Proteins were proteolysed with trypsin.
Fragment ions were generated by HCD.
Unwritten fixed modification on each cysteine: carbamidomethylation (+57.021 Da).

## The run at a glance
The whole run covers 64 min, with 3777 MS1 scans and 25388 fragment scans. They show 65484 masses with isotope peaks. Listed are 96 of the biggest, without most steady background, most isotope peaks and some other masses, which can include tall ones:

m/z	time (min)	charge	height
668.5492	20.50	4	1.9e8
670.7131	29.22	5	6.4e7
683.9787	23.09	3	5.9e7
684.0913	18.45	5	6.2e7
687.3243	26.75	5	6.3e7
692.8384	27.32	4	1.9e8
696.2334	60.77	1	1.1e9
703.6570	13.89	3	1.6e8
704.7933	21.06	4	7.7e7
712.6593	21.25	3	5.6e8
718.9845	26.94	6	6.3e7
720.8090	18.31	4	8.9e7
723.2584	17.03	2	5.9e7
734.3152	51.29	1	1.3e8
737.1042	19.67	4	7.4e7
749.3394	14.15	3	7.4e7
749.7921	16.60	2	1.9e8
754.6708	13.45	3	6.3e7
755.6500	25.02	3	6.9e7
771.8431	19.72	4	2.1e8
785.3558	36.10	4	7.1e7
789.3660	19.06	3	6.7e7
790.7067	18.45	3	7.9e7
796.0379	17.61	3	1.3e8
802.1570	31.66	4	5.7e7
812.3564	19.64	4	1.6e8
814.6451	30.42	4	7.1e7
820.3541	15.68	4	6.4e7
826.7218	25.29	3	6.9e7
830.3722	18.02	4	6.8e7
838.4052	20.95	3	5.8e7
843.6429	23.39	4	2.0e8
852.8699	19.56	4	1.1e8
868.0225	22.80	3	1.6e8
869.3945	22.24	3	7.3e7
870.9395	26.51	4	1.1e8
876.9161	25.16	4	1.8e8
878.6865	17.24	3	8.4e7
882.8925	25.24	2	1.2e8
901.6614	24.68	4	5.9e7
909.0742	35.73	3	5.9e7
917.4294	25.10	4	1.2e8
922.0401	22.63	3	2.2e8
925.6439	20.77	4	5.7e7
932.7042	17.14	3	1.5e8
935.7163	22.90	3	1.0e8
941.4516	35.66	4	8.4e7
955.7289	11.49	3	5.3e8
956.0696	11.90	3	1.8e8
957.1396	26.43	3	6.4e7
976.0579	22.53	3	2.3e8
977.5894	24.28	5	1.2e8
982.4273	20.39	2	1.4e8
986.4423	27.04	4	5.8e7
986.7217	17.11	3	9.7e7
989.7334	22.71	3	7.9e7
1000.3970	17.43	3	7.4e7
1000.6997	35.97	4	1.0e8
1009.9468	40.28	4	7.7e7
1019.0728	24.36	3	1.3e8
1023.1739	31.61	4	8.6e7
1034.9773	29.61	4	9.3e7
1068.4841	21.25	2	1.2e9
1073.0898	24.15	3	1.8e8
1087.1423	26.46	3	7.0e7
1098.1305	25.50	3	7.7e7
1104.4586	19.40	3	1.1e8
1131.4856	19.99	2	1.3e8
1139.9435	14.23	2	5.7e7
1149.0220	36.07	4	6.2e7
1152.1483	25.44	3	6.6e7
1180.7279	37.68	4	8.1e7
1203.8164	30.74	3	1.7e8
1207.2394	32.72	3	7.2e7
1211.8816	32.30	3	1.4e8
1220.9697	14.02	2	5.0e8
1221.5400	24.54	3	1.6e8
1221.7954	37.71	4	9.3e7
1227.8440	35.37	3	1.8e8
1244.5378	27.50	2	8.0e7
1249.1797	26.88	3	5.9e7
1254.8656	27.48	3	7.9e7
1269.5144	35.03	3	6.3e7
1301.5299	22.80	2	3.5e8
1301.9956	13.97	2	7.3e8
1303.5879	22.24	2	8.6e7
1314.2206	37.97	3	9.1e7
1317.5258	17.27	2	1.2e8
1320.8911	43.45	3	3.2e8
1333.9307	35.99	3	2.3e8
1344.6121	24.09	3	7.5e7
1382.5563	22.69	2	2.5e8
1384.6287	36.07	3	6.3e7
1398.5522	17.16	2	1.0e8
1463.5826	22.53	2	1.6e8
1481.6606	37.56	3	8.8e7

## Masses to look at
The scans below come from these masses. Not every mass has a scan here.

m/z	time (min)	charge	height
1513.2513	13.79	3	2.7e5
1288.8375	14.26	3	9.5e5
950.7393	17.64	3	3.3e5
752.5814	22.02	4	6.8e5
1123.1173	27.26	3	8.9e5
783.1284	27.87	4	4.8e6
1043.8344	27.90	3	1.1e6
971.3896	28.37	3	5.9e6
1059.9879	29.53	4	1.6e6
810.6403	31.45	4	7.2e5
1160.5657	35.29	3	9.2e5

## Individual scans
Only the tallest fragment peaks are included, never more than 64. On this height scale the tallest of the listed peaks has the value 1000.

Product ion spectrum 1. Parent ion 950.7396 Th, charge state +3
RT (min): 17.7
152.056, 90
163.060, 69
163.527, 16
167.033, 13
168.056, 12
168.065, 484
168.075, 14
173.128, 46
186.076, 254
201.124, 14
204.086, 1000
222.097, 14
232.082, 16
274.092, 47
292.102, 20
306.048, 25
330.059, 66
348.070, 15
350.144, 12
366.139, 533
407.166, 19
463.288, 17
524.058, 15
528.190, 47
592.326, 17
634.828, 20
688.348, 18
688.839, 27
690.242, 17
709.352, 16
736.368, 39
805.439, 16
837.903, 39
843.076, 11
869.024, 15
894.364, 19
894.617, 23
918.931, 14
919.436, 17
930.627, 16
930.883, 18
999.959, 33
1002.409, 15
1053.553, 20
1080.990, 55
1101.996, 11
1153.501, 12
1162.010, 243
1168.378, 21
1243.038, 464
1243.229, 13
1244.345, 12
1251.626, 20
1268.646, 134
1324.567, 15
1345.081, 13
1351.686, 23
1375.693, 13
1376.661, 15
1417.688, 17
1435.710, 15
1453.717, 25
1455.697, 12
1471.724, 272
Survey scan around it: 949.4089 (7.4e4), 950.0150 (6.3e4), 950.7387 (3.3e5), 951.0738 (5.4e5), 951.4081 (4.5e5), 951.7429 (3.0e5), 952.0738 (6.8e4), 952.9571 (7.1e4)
Putative peptide: NTTFNVESTKK with an N-glycan of about 1582 Da, composition not settled (confidence 90%)
Fragment ions:
152.056, 90 "unknown"
163.060, 69 "unknown"
163.527, 16 "unknown"
167.033, 13 "unknown"
168.056, 12 "unknown"
168.065, 484 "ox HexNAc-2H2O"
168.075, 14 "unknown"
173.128, 46 "unknown"
186.076, 254 "ox HexNAc-H2O"
201.124, 14 "unknown"
204.086, 1000 "ox HexNAc"
222.097, 14 "unknown"
232.082, 16 "unknown"
274.092, 47 "unknown"
292.102, 20 "unknown"
306.048, 25 "unknown"
330.059, 66 "unknown"
348.070, 15 "unknown"
350.144, 12 "unknown"
366.139, 533 "ox HexHexNAc"
407.166, 19 "unknown"
463.288, 17 "y4"
524.058, 15 "unknown"
528.190, 47 "ox Hex2HexNAc"
592.326, 17 "y5"
634.828, 20 "Y0^2+"
688.348, 18 "unknown"
688.839, 27 "unknown"
690.242, 17 "unknown"
709.352, 16 "unknown"
736.368, 39 "Y1^2+"
805.439, 16 "y7"
837.903, 39 "Y2^2+"
843.076, 11 "unknown"
869.024, 15 "unknown"
894.364, 19 "unknown"
894.617, 23 "unknown"
918.931, 14 "Y3^2+"
919.436, 17 "Y3^2+ isotope"
930.627, 16 "unknown"
930.883, 18 "unknown"
999.959, 33 "Y4^2+"
1002.409, 15 "unknown"
1053.553, 20 "y9"
1080.990, 55 "Y5^2+"
1101.996, 11 "unknown"
1153.501, 12 "unknown"
1162.010, 243 "unknown"
1168.378, 21 "unknown"
1243.038, 464 "unknown"
1243.229, 13 "unknown"
1244.345, 12 "unknown"
1251.626, 20 "unknown"
1268.646, 134 "Y0"
1324.567, 15 "unknown"
1345.081, 13 "unknown"
1351.686, 23 "unknown"
1375.693, 13 "unknown"
1376.661, 15 "unknown"
1417.688, 17 "unknown"
1435.710, 15 "unknown"
1453.717, 25 "unknown"
1455.697, 12 "unknown"
1471.724, 272 "Y1"

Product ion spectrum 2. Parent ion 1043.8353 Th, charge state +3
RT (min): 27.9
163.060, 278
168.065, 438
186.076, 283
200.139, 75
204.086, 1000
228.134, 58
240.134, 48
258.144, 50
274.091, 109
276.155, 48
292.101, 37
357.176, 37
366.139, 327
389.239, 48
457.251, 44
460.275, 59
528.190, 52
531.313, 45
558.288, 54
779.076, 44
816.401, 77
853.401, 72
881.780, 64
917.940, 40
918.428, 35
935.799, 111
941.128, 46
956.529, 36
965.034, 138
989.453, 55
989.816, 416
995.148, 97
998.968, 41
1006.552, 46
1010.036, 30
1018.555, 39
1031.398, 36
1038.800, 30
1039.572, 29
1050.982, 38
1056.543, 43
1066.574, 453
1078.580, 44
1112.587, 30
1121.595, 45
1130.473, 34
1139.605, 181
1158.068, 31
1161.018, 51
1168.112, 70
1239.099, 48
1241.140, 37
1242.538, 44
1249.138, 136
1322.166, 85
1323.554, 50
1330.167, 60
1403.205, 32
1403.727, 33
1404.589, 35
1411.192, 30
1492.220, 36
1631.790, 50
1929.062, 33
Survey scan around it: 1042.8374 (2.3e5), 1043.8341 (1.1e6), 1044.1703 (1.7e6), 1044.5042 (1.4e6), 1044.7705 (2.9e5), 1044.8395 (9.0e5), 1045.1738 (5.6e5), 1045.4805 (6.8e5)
Putative peptide: NLEKNSTKQEILAALEK, glycosylated (about 1200 Da of glycan, composition uncertain) (confidence 90%)
Fragment ions:
163.060, 278 "unknown"
168.065, 438 "ox HexNAc-2H2O"
186.076, 283 "ox HexNAc-H2O"
200.139, 75 "a2"
204.086, 1000 "ox HexNAc"
228.134, 58 "b2"
240.134, 48 "unknown"
258.144, 50 "y2-18"
274.091, 109 "unknown"
276.155, 48 "y2"
292.101, 37 "unknown"
357.176, 37 "b3"
366.139, 327 "ox HexHexNAc"
389.239, 48 "y3"
457.251, 44 "unknown"
460.275, 59 "y4"
528.190, 52 "ox Hex2HexNAc"
531.313, 45 "y5"
558.288, 54 "unknown"
779.076, 44 "Y2^3+"
816.401, 77 "unknown"
853.401, 72 "unknown"
881.780, 64 "unknown"
917.940, 40 "unknown"
918.428, 35 "unknown"
935.799, 111 "unknown"
941.128, 46 "Y5^3+"
956.529, 36 "unknown"
965.034, 138 "Y0^2+"
989.453, 55 "unknown"
989.816, 416 "unknown"
995.148, 97 "unknown"
998.968, 41 "unknown"
1006.552, 46 "unknown"
1010.036, 30 "unknown"
1018.555, 39 "unknown"
1031.398, 36 "unknown"
1038.800, 30 "unknown"
1039.572, 29 "unknown"
1050.982, 38 "unknown"
1056.543, 43 "unknown"
1066.574, 453 "Y1^2+"
1078.580, 44 "unknown"
1112.587, 30 "unknown"
1121.595, 45 "unknown"
1130.473, 34 "unknown"
1139.605, 181 "Y1+Fuc^2+"
1158.068, 31 "unknown"
1161.018, 51 "unknown"
1168.112, 70 "Y2^2+"
1239.099, 48 "unknown"
1241.140, 37 "Y2+Fuc^2+"
1242.538, 44 "unknown"
1249.138, 136 "Y3^2+"
1322.166, 85 "unknown"
1323.554, 50 "unknown"
1330.167, 60 "Y4^2+"
1403.205, 32 "unknown"
1403.727, 33 "unknown"
1404.589, 35 "unknown"
1411.192, 30 "Y5^2+"
1492.220, 36 "unknown"
1631.790, 50 "unknown"
1929.062, 33 "Y0"

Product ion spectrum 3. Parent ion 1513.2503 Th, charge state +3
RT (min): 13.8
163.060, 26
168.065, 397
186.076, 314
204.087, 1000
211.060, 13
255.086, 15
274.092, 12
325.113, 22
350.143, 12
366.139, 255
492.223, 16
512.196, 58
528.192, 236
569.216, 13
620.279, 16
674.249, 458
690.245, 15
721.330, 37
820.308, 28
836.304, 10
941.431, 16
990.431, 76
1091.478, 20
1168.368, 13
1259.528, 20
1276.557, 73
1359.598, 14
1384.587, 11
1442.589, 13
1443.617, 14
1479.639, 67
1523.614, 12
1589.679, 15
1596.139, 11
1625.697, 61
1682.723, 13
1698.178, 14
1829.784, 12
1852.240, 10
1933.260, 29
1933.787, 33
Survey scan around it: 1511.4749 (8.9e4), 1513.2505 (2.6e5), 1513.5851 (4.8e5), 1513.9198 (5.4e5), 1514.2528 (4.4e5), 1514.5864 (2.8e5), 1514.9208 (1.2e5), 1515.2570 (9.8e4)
Putative peptide: NATPGDTGAGCQK, glycosylated (about 3260 Da of glycan, composition uncertain), taking the precursor as the M+1 isotope peak (confidence 90%)
Fragment ions:
163.060, 26 "unknown"
168.065, 397 "ox HexNAc-2H2O"
186.076, 314 "ox HexNAc-H2O"
204.087, 1000 "ox HexNAc"
211.060, 13 "unknown"
255.086, 15 "unknown"
274.092, 12 "ox NeuAc-H2O"
325.113, 22 "unknown"
350.143, 12 "unknown"
366.139, 255 "ox HexHexNAc"
492.223, 16 "y4"
512.196, 58 "ox HexHexNAcFuc"
528.192, 236 "ox Hex2HexNAc"
569.216, 13 "unknown"
620.279, 16 "y6"
674.249, 458 "unknown"
690.245, 15 "unknown"
721.330, 37 "y7"
820.308, 28 "unknown"
836.304, 10 "unknown"
941.431, 16 "unknown"
990.431, 76 "y10"
1091.478, 20 "y11"
1168.368, 13 "unknown"
1259.528, 20 "unknown"
1276.557, 73 "Y0"
1359.598, 14 "unknown"
1384.587, 11 "unknown"
1442.589, 13 "unknown"
1443.617, 14 "unknown"
1479.639, 67 "Y1"
1523.614, 12 "unknown"
1589.679, 15 "unknown"
1596.139, 11 "unknown"
1625.697, 61 "Y1+Fuc"
1682.723, 13 "Y2"
1698.178, 14 "unknown"
1829.784, 12 "unknown"
1852.240, 10 "unknown"
1933.260, 29 "unknown"
1933.787, 33 "unknown"

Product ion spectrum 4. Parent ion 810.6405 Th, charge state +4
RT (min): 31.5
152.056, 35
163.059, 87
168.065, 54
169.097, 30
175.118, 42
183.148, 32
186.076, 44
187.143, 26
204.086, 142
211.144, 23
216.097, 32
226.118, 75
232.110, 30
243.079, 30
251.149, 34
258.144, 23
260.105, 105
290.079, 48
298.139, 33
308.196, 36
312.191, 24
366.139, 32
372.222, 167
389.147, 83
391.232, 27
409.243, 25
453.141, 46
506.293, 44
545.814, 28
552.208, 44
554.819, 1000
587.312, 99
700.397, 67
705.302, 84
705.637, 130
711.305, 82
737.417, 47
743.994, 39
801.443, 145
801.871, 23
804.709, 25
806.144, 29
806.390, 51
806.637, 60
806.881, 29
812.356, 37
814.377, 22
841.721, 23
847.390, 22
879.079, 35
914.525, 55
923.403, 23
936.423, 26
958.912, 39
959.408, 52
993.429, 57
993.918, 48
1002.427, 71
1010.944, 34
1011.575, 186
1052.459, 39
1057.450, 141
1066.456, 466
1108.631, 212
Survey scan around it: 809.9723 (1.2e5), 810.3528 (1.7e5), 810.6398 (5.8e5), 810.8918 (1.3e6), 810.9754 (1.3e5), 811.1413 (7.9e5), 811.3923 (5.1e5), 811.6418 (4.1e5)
Putative peptide: VCEYVGTLEHNHFSDGASQPPLTISQPQK (confidence 90%)
Fragment ions:
152.056, 35 "unknown"
163.059, 87 "unknown"
168.065, 54 "unknown"
169.097, 30 "unknown"
175.118, 42 "unknown"
183.148, 32 "internal-PL-28"
186.076, 44 "unknown"
187.143, 26 "unknown"
204.086, 142 "unknown"
211.144, 23 "internal-PL"
216.097, 32 "internal-SQ"
226.118, 75 "internal-QP"
232.110, 30 "a2"
243.079, 30 "unknown"
251.149, 34 "unknown"
258.144, 23 "y2-17"
260.105, 105 "b2"
290.079, 48 "internal-CE"
298.139, 33 "unknown"
308.196, 36 "internal-PPL"
312.191, 24 "internal-PLT"
366.139, 32 "unknown"
372.222, 167 "y3"
389.147, 83 "b3"
391.232, 27 "unknown"
409.243, 25 "internal-PPLT"
453.141, 46 "internal-CEY"
506.293, 44 "y9^2+"
545.814, 28 "y10-18^2+"
552.208, 44 "b4"
554.819, 1000 "y10^2+"
587.312, 99 "y5"
700.397, 67 "y6"
705.302, 84 "unknown"
705.637, 130 "unknown"
711.305, 82 "b19^3+"
737.417, 47 "unknown"
743.994, 39 "unknown"
801.443, 145 "y7"
801.871, 23 "unknown"
804.709, 25 "unknown"
806.144, 29 "unknown"
806.390, 51 "unknown"
806.637, 60 "unknown"
806.881, 29 "unknown"
812.356, 37 "unknown"
814.377, 22 "unknown"
841.721, 23 "unknown"
847.390, 22 "b23^3+"
879.079, 35 "unknown"
914.525, 55 "y8"
923.403, 23 "unknown"
936.423, 26 "unknown"
958.912, 39 "b17^2+"
959.408, 52 "b17^2+ isotope"
993.429, 57 "b18-18^2+"
993.918, 48 "b18-17^2+"
1002.427, 71 "b18^2+"
1010.944, 34 "unknown"
1011.575, 186 "y9"
1052.459, 39 "unknown"
1057.450, 141 "b19-18^2+"
1066.456, 466 "b19^2+"
1108.631, 212 "y10"

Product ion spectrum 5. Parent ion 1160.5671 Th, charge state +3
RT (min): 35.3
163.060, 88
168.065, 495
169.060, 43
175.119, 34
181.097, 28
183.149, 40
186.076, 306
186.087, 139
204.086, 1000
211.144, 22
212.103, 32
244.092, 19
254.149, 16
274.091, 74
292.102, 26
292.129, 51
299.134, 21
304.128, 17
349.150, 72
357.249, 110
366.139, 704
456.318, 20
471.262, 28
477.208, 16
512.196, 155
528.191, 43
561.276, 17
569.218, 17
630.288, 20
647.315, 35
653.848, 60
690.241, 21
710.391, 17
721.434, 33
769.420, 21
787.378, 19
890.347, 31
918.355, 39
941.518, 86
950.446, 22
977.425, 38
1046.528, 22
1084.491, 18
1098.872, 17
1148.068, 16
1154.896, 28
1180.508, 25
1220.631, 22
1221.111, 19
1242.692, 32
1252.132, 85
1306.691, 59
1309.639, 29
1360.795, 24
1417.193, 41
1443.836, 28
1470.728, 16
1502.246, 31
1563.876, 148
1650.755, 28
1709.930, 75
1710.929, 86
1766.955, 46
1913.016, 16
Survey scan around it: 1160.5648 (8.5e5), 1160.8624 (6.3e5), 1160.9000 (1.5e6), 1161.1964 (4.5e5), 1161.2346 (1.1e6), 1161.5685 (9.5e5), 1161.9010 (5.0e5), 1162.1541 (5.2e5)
Putative peptide: GQYQGLSQDPNSLSNLDQDLPNNM(ox)IHQVPIK (confidence 90%)
Fragment ions:
163.060, 88 "unknown"
168.065, 495 "unknown"
169.060, 43 "b2-17"
175.119, 34 "unknown"
181.097, 28 "unknown"
183.149, 40 "unknown"
186.076, 306 "unknown"
186.087, 139 "b2"
204.086, 1000 "unknown"
211.144, 22 "unknown"
212.103, 32 "unknown"
244.092, 19 "unknown"
254.149, 16 "unknown"
274.091, 74 "unknown"
292.102, 26 "unknown"
292.129, 51 "unknown"
299.134, 21 "unknown"
304.128, 17 "unknown"
349.150, 72 "b3"
357.249, 110 "y3"
366.139, 704 "unknown"
456.318, 20 "y4"
471.262, 28 "unknown"
477.208, 16 "b4"
512.196, 155 "unknown"
528.191, 43 "unknown"
561.276, 17 "unknown"
569.218, 17 "unknown"
630.288, 20 "b6-17"
647.315, 35 "b6"
653.848, 60 "y11^2+"
690.241, 21 "unknown"
710.391, 17 "y12^2+"
721.434, 33 "y6"
769.420, 21 "unknown"
787.378, 19 "unknown"
890.347, 31 "unknown"
918.355, 39 "unknown"
941.518, 86 "unknown"
950.446, 22 "unknown"
977.425, 38 "b9"
1046.528, 22 "y18^2+"
1084.491, 18 "unknown"
1098.872, 17 "y29^3+"
1148.068, 16 "unknown"
1154.896, 28 "parent-17^3+"
1180.508, 25 "unknown"
1220.631, 22 "unknown"
1221.111, 19 "unknown"
1242.692, 32 "y11-64"
1252.132, 85 "y22^2+"
1306.691, 59 "y11"
1309.639, 29 "y23^2+"
1360.795, 24 "unknown"
1417.193, 41 "y25^2+"
1443.836, 28 "unknown"
1470.728, 16 "unknown"
1502.246, 31 "y27^2+"
1563.876, 148 "unknown"
1650.755, 28 "unknown"
1709.930, 75 "unknown"
1710.929, 86 "unknown"
1766.955, 46 "unknown"
1913.016, 16 "unknown"

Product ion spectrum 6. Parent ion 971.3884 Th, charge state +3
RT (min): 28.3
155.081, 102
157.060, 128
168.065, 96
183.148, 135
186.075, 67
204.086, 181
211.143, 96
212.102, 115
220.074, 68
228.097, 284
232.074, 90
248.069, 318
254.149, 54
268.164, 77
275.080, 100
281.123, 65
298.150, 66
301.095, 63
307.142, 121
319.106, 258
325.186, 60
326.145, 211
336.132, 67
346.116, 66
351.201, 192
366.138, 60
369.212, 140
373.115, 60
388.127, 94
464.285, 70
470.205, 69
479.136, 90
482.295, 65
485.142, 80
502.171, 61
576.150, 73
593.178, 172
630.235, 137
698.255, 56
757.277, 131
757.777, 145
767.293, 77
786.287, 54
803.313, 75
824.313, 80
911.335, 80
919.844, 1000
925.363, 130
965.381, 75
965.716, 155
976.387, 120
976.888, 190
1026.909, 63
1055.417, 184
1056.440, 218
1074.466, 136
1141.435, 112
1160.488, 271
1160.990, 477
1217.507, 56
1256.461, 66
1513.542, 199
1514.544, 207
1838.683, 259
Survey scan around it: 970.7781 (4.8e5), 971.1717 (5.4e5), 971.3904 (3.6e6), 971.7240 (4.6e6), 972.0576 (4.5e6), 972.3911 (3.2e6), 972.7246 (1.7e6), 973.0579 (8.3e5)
Putative peptide: SCACNPLGTIPGGNPCDSETGHCYCK (confidence 99%)
Fragment ions:
155.081, 102 "internal-PG"
157.060, 128 "unknown"
168.065, 96 "unknown"
183.148, 135 "internal-PL-28"
186.075, 67 "unknown"
204.086, 181 "unknown"
211.143, 96 "internal-PL"
212.102, 115 "internal-NP"
220.074, 68 "a2"
228.097, 284 "unknown"
232.074, 90 "internal-CA"
248.069, 318 "b2"
254.149, 54 "unknown"
268.164, 77 "internal-PLG"
275.080, 100 "internal-CN"
281.123, 65 "unknown"
298.150, 66 "unknown"
301.095, 63 "b3-18"
307.142, 121 "y2"
319.106, 258 "b3"
325.186, 60 "internal-NPL"
326.145, 211 "internal-PGGN"
336.132, 67 "unknown"
346.116, 66 "internal-ACN"
351.201, 192 "unknown"
366.138, 60 "unknown"
369.212, 140 "internal-PLGT"
373.115, 60 "internal-PCD"
388.127, 94 "unknown"
464.285, 70 "unknown"
470.205, 69 "y3"
479.136, 90 "b4"
482.295, 65 "internal-PLGTI"
485.142, 80 "unknown"
502.171, 61 "unknown"
576.150, 73 "b5-17"
593.178, 172 "b5"
630.235, 137 "y4"
698.255, 56 "unknown"
757.277, 131 "y12^2+"
757.777, 145 "y12^2+ isotope"
767.293, 77 "y5"
786.287, 54 "b7-17"
803.313, 75 "b7"
824.313, 80 "y6"
911.335, 80 "y16-17^2+"
919.844, 1000 "y16^2+"
925.363, 130 "y7"
965.381, 75 "parent-18^3+"
965.716, 155 "parent-17^3+"
976.387, 120 "y17^2+"
976.888, 190 "y17^2+ isotope"
1026.909, 63 "y18^2+"
1055.417, 184 "y19^2+"
1056.440, 218 "unknown"
1074.466, 136 "b10"
1141.435, 112 "y9"
1160.488, 271 "y21^2+"
1160.990, 477 "y21^2+ isotope"
1217.507, 56 "y22^2+"
1256.461, 66 "y10"
1513.542, 199 "y12"
1514.544, 207 "y12 isotope"
1838.683, 259 "y16"

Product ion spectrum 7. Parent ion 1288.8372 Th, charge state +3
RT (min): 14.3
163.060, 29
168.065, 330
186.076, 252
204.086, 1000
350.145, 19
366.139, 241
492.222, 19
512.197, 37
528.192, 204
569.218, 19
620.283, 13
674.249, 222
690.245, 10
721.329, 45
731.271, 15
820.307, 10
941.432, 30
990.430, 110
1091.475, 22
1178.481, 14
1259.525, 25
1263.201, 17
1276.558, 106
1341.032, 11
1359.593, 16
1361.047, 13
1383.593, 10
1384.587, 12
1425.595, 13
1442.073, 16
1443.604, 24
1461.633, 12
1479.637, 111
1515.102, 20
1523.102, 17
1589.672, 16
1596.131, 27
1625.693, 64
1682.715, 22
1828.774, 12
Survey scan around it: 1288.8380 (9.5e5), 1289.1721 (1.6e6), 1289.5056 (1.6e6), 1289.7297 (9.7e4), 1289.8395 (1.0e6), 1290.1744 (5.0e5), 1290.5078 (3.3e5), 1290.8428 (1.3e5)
Putative peptide: NATPGDTGAGCQK carrying about 2588 Da of N-glycan of unsettled composition (confidence 90%)
Fragment ions:
163.060, 29 "unknown"
168.065, 330 "ox HexNAc-2H2O"
186.076, 252 "ox HexNAc-H2O"
204.086, 1000 "ox HexNAc"
350.145, 19 "unknown"
366.139, 241 "ox HexHexNAc"
492.222, 19 "y4"
512.197, 37 "ox HexHexNAcFuc"
528.192, 204 "ox Hex2HexNAc"
569.218, 19 "unknown"
620.283, 13 "y6"
674.249, 222 "unknown"
690.245, 10 "unknown"
721.329, 45 "y7"
731.271, 15 "unknown"
820.307, 10 "unknown"
941.432, 30 "unknown"
990.430, 110 "y10"
1091.475, 22 "y11"
1178.481, 14 "unknown"
1259.525, 25 "unknown"
1263.201, 17 "unknown"
1276.558, 106 "Y0"
1341.032, 11 "unknown"
1359.593, 16 "unknown"
1361.047, 13 "unknown"
1383.593, 10 "unknown"
1384.587, 12 "unknown"
1425.595, 13 "unknown"
1442.073, 16 "unknown"
1443.604, 24 "unknown"
1461.633, 12 "unknown"
1479.637, 111 "Y1"
1515.102, 20 "unknown"
1523.102, 17 "unknown"
1589.672, 16 "unknown"
1596.131, 27 "unknown"
1625.693, 64 "Y1+Fuc"
1682.715, 22 "Y2"
1828.774, 12 "Y2+Fuc"

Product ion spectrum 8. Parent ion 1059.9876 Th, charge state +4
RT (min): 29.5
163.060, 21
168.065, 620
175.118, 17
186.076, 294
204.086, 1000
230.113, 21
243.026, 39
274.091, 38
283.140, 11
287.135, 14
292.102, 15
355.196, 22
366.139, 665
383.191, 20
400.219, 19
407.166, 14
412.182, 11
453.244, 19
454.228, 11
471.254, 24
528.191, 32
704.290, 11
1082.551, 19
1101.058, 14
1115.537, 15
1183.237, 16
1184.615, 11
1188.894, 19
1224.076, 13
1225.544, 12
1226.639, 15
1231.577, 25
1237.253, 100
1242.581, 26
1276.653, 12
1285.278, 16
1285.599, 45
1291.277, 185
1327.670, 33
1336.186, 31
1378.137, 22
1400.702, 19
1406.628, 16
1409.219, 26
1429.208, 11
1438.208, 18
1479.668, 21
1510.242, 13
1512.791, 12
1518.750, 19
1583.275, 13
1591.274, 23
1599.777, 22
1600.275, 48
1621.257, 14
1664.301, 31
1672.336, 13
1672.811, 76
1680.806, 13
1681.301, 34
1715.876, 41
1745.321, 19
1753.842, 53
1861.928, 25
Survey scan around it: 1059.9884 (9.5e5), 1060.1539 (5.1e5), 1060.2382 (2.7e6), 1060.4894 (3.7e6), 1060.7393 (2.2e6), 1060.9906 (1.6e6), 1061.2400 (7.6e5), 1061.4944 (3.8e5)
Putative peptide: QTGLAPGQEYEISLHIVKNNTR plus an N-glycan near 1769 Da; its composition is open (confidence 90%)
Fragment ions:
163.060, 21 "unknown"
168.065, 620 "ox HexNAc-2H2O"
175.118, 17 "y1"
186.076, 294 "ox HexNAc-H2O"
204.086, 1000 "ox HexNAc"
230.113, 21 "b2"
243.026, 39 "unknown"
274.091, 38 "unknown"
283.140, 11 "internal-PGQ"
287.135, 14 "b3"
292.102, 15 "unknown"
355.196, 22 "unknown"
366.139, 665 "ox HexHexNAc"
383.191, 20 "b4-17"
400.219, 19 "b4"
407.166, 14 "unknown"
412.182, 11 "internal-PGQE"
453.244, 19 "b5-18"
454.228, 11 "b5-17"
471.254, 24 "b5"
528.191, 32 "ox Hex2HexNAc"
704.290, 11 "internal-PGQEYE"
1082.551, 19 "unknown"
1101.058, 14 "unknown"
1115.537, 15 "unknown"
1183.237, 16 "unknown"
1184.615, 11 "unknown"
1188.894, 19 "unknown"
1224.076, 13 "unknown"
1225.544, 12 "unknown"
1226.639, 15 "unknown"
1231.577, 25 "unknown"
1237.253, 100 "unknown"
1242.581, 26 "unknown"
1276.653, 12 "unknown"
1285.278, 16 "unknown"
1285.599, 45 "unknown"
1291.277, 185 "unknown"
1327.670, 33 "unknown"
1336.186, 31 "Y1^2+"
1378.137, 22 "unknown"
1400.702, 19 "unknown"
1406.628, 16 "unknown"
1409.219, 26 "Y1+Fuc^2+"
1429.208, 11 "unknown"
1438.208, 18 "unknown"
1479.668, 21 "unknown"
1510.242, 13 "unknown"
1512.791, 12 "unknown"
1518.750, 19 "Y3^2+"
1583.275, 13 "unknown"
1591.274, 23 "unknown"
1599.777, 22 "Y4^2+"
1600.275, 48 "Y4^2+ isotope"
1621.257, 14 "unknown"
1664.301, 31 "unknown"
1672.336, 13 "unknown"
1672.811, 76 "unknown"
1680.806, 13 "Y5^2+"
1681.301, 34 "Y5^2+ isotope"
1715.876, 41 "unknown"
1745.321, 19 "unknown"
1753.842, 53 "unknown"
1861.928, 25 "unknown"

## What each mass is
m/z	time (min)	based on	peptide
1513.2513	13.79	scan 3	NATPGDTGAGCQK carrying about 3260 Da of N-glycan of unsettled composition, taking the precursor as the M+1 isotope peak
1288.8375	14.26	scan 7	NATPGDTGAGCQK with an N-glycan of about 2588 Da, composition not settled
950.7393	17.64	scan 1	NTTFNVESTKK carrying about 1582 Da of N-glycan of unsettled composition
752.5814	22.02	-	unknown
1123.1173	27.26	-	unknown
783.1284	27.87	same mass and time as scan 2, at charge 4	NLEKNSTKQEILAALEK carrying about 1200 Da of N-glycan of unsettled composition
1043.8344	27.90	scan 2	NLEKNSTKQEILAALEK plus an N-glycan near 1200 Da; its composition is open
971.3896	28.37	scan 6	SCACNPLGTIPGGNPCDSETGHCYCK
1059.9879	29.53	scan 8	QTGLAPGQEYEISLHIVKNNTR carrying about 1769 Da of N-glycan of unsettled composition
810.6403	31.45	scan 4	VCEYVGTLEHNHFSDGASQPPLTISQPQK
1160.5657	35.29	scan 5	GQYQGLSQDPNSLSNLDQDLPNNM(ox)IHQVPIK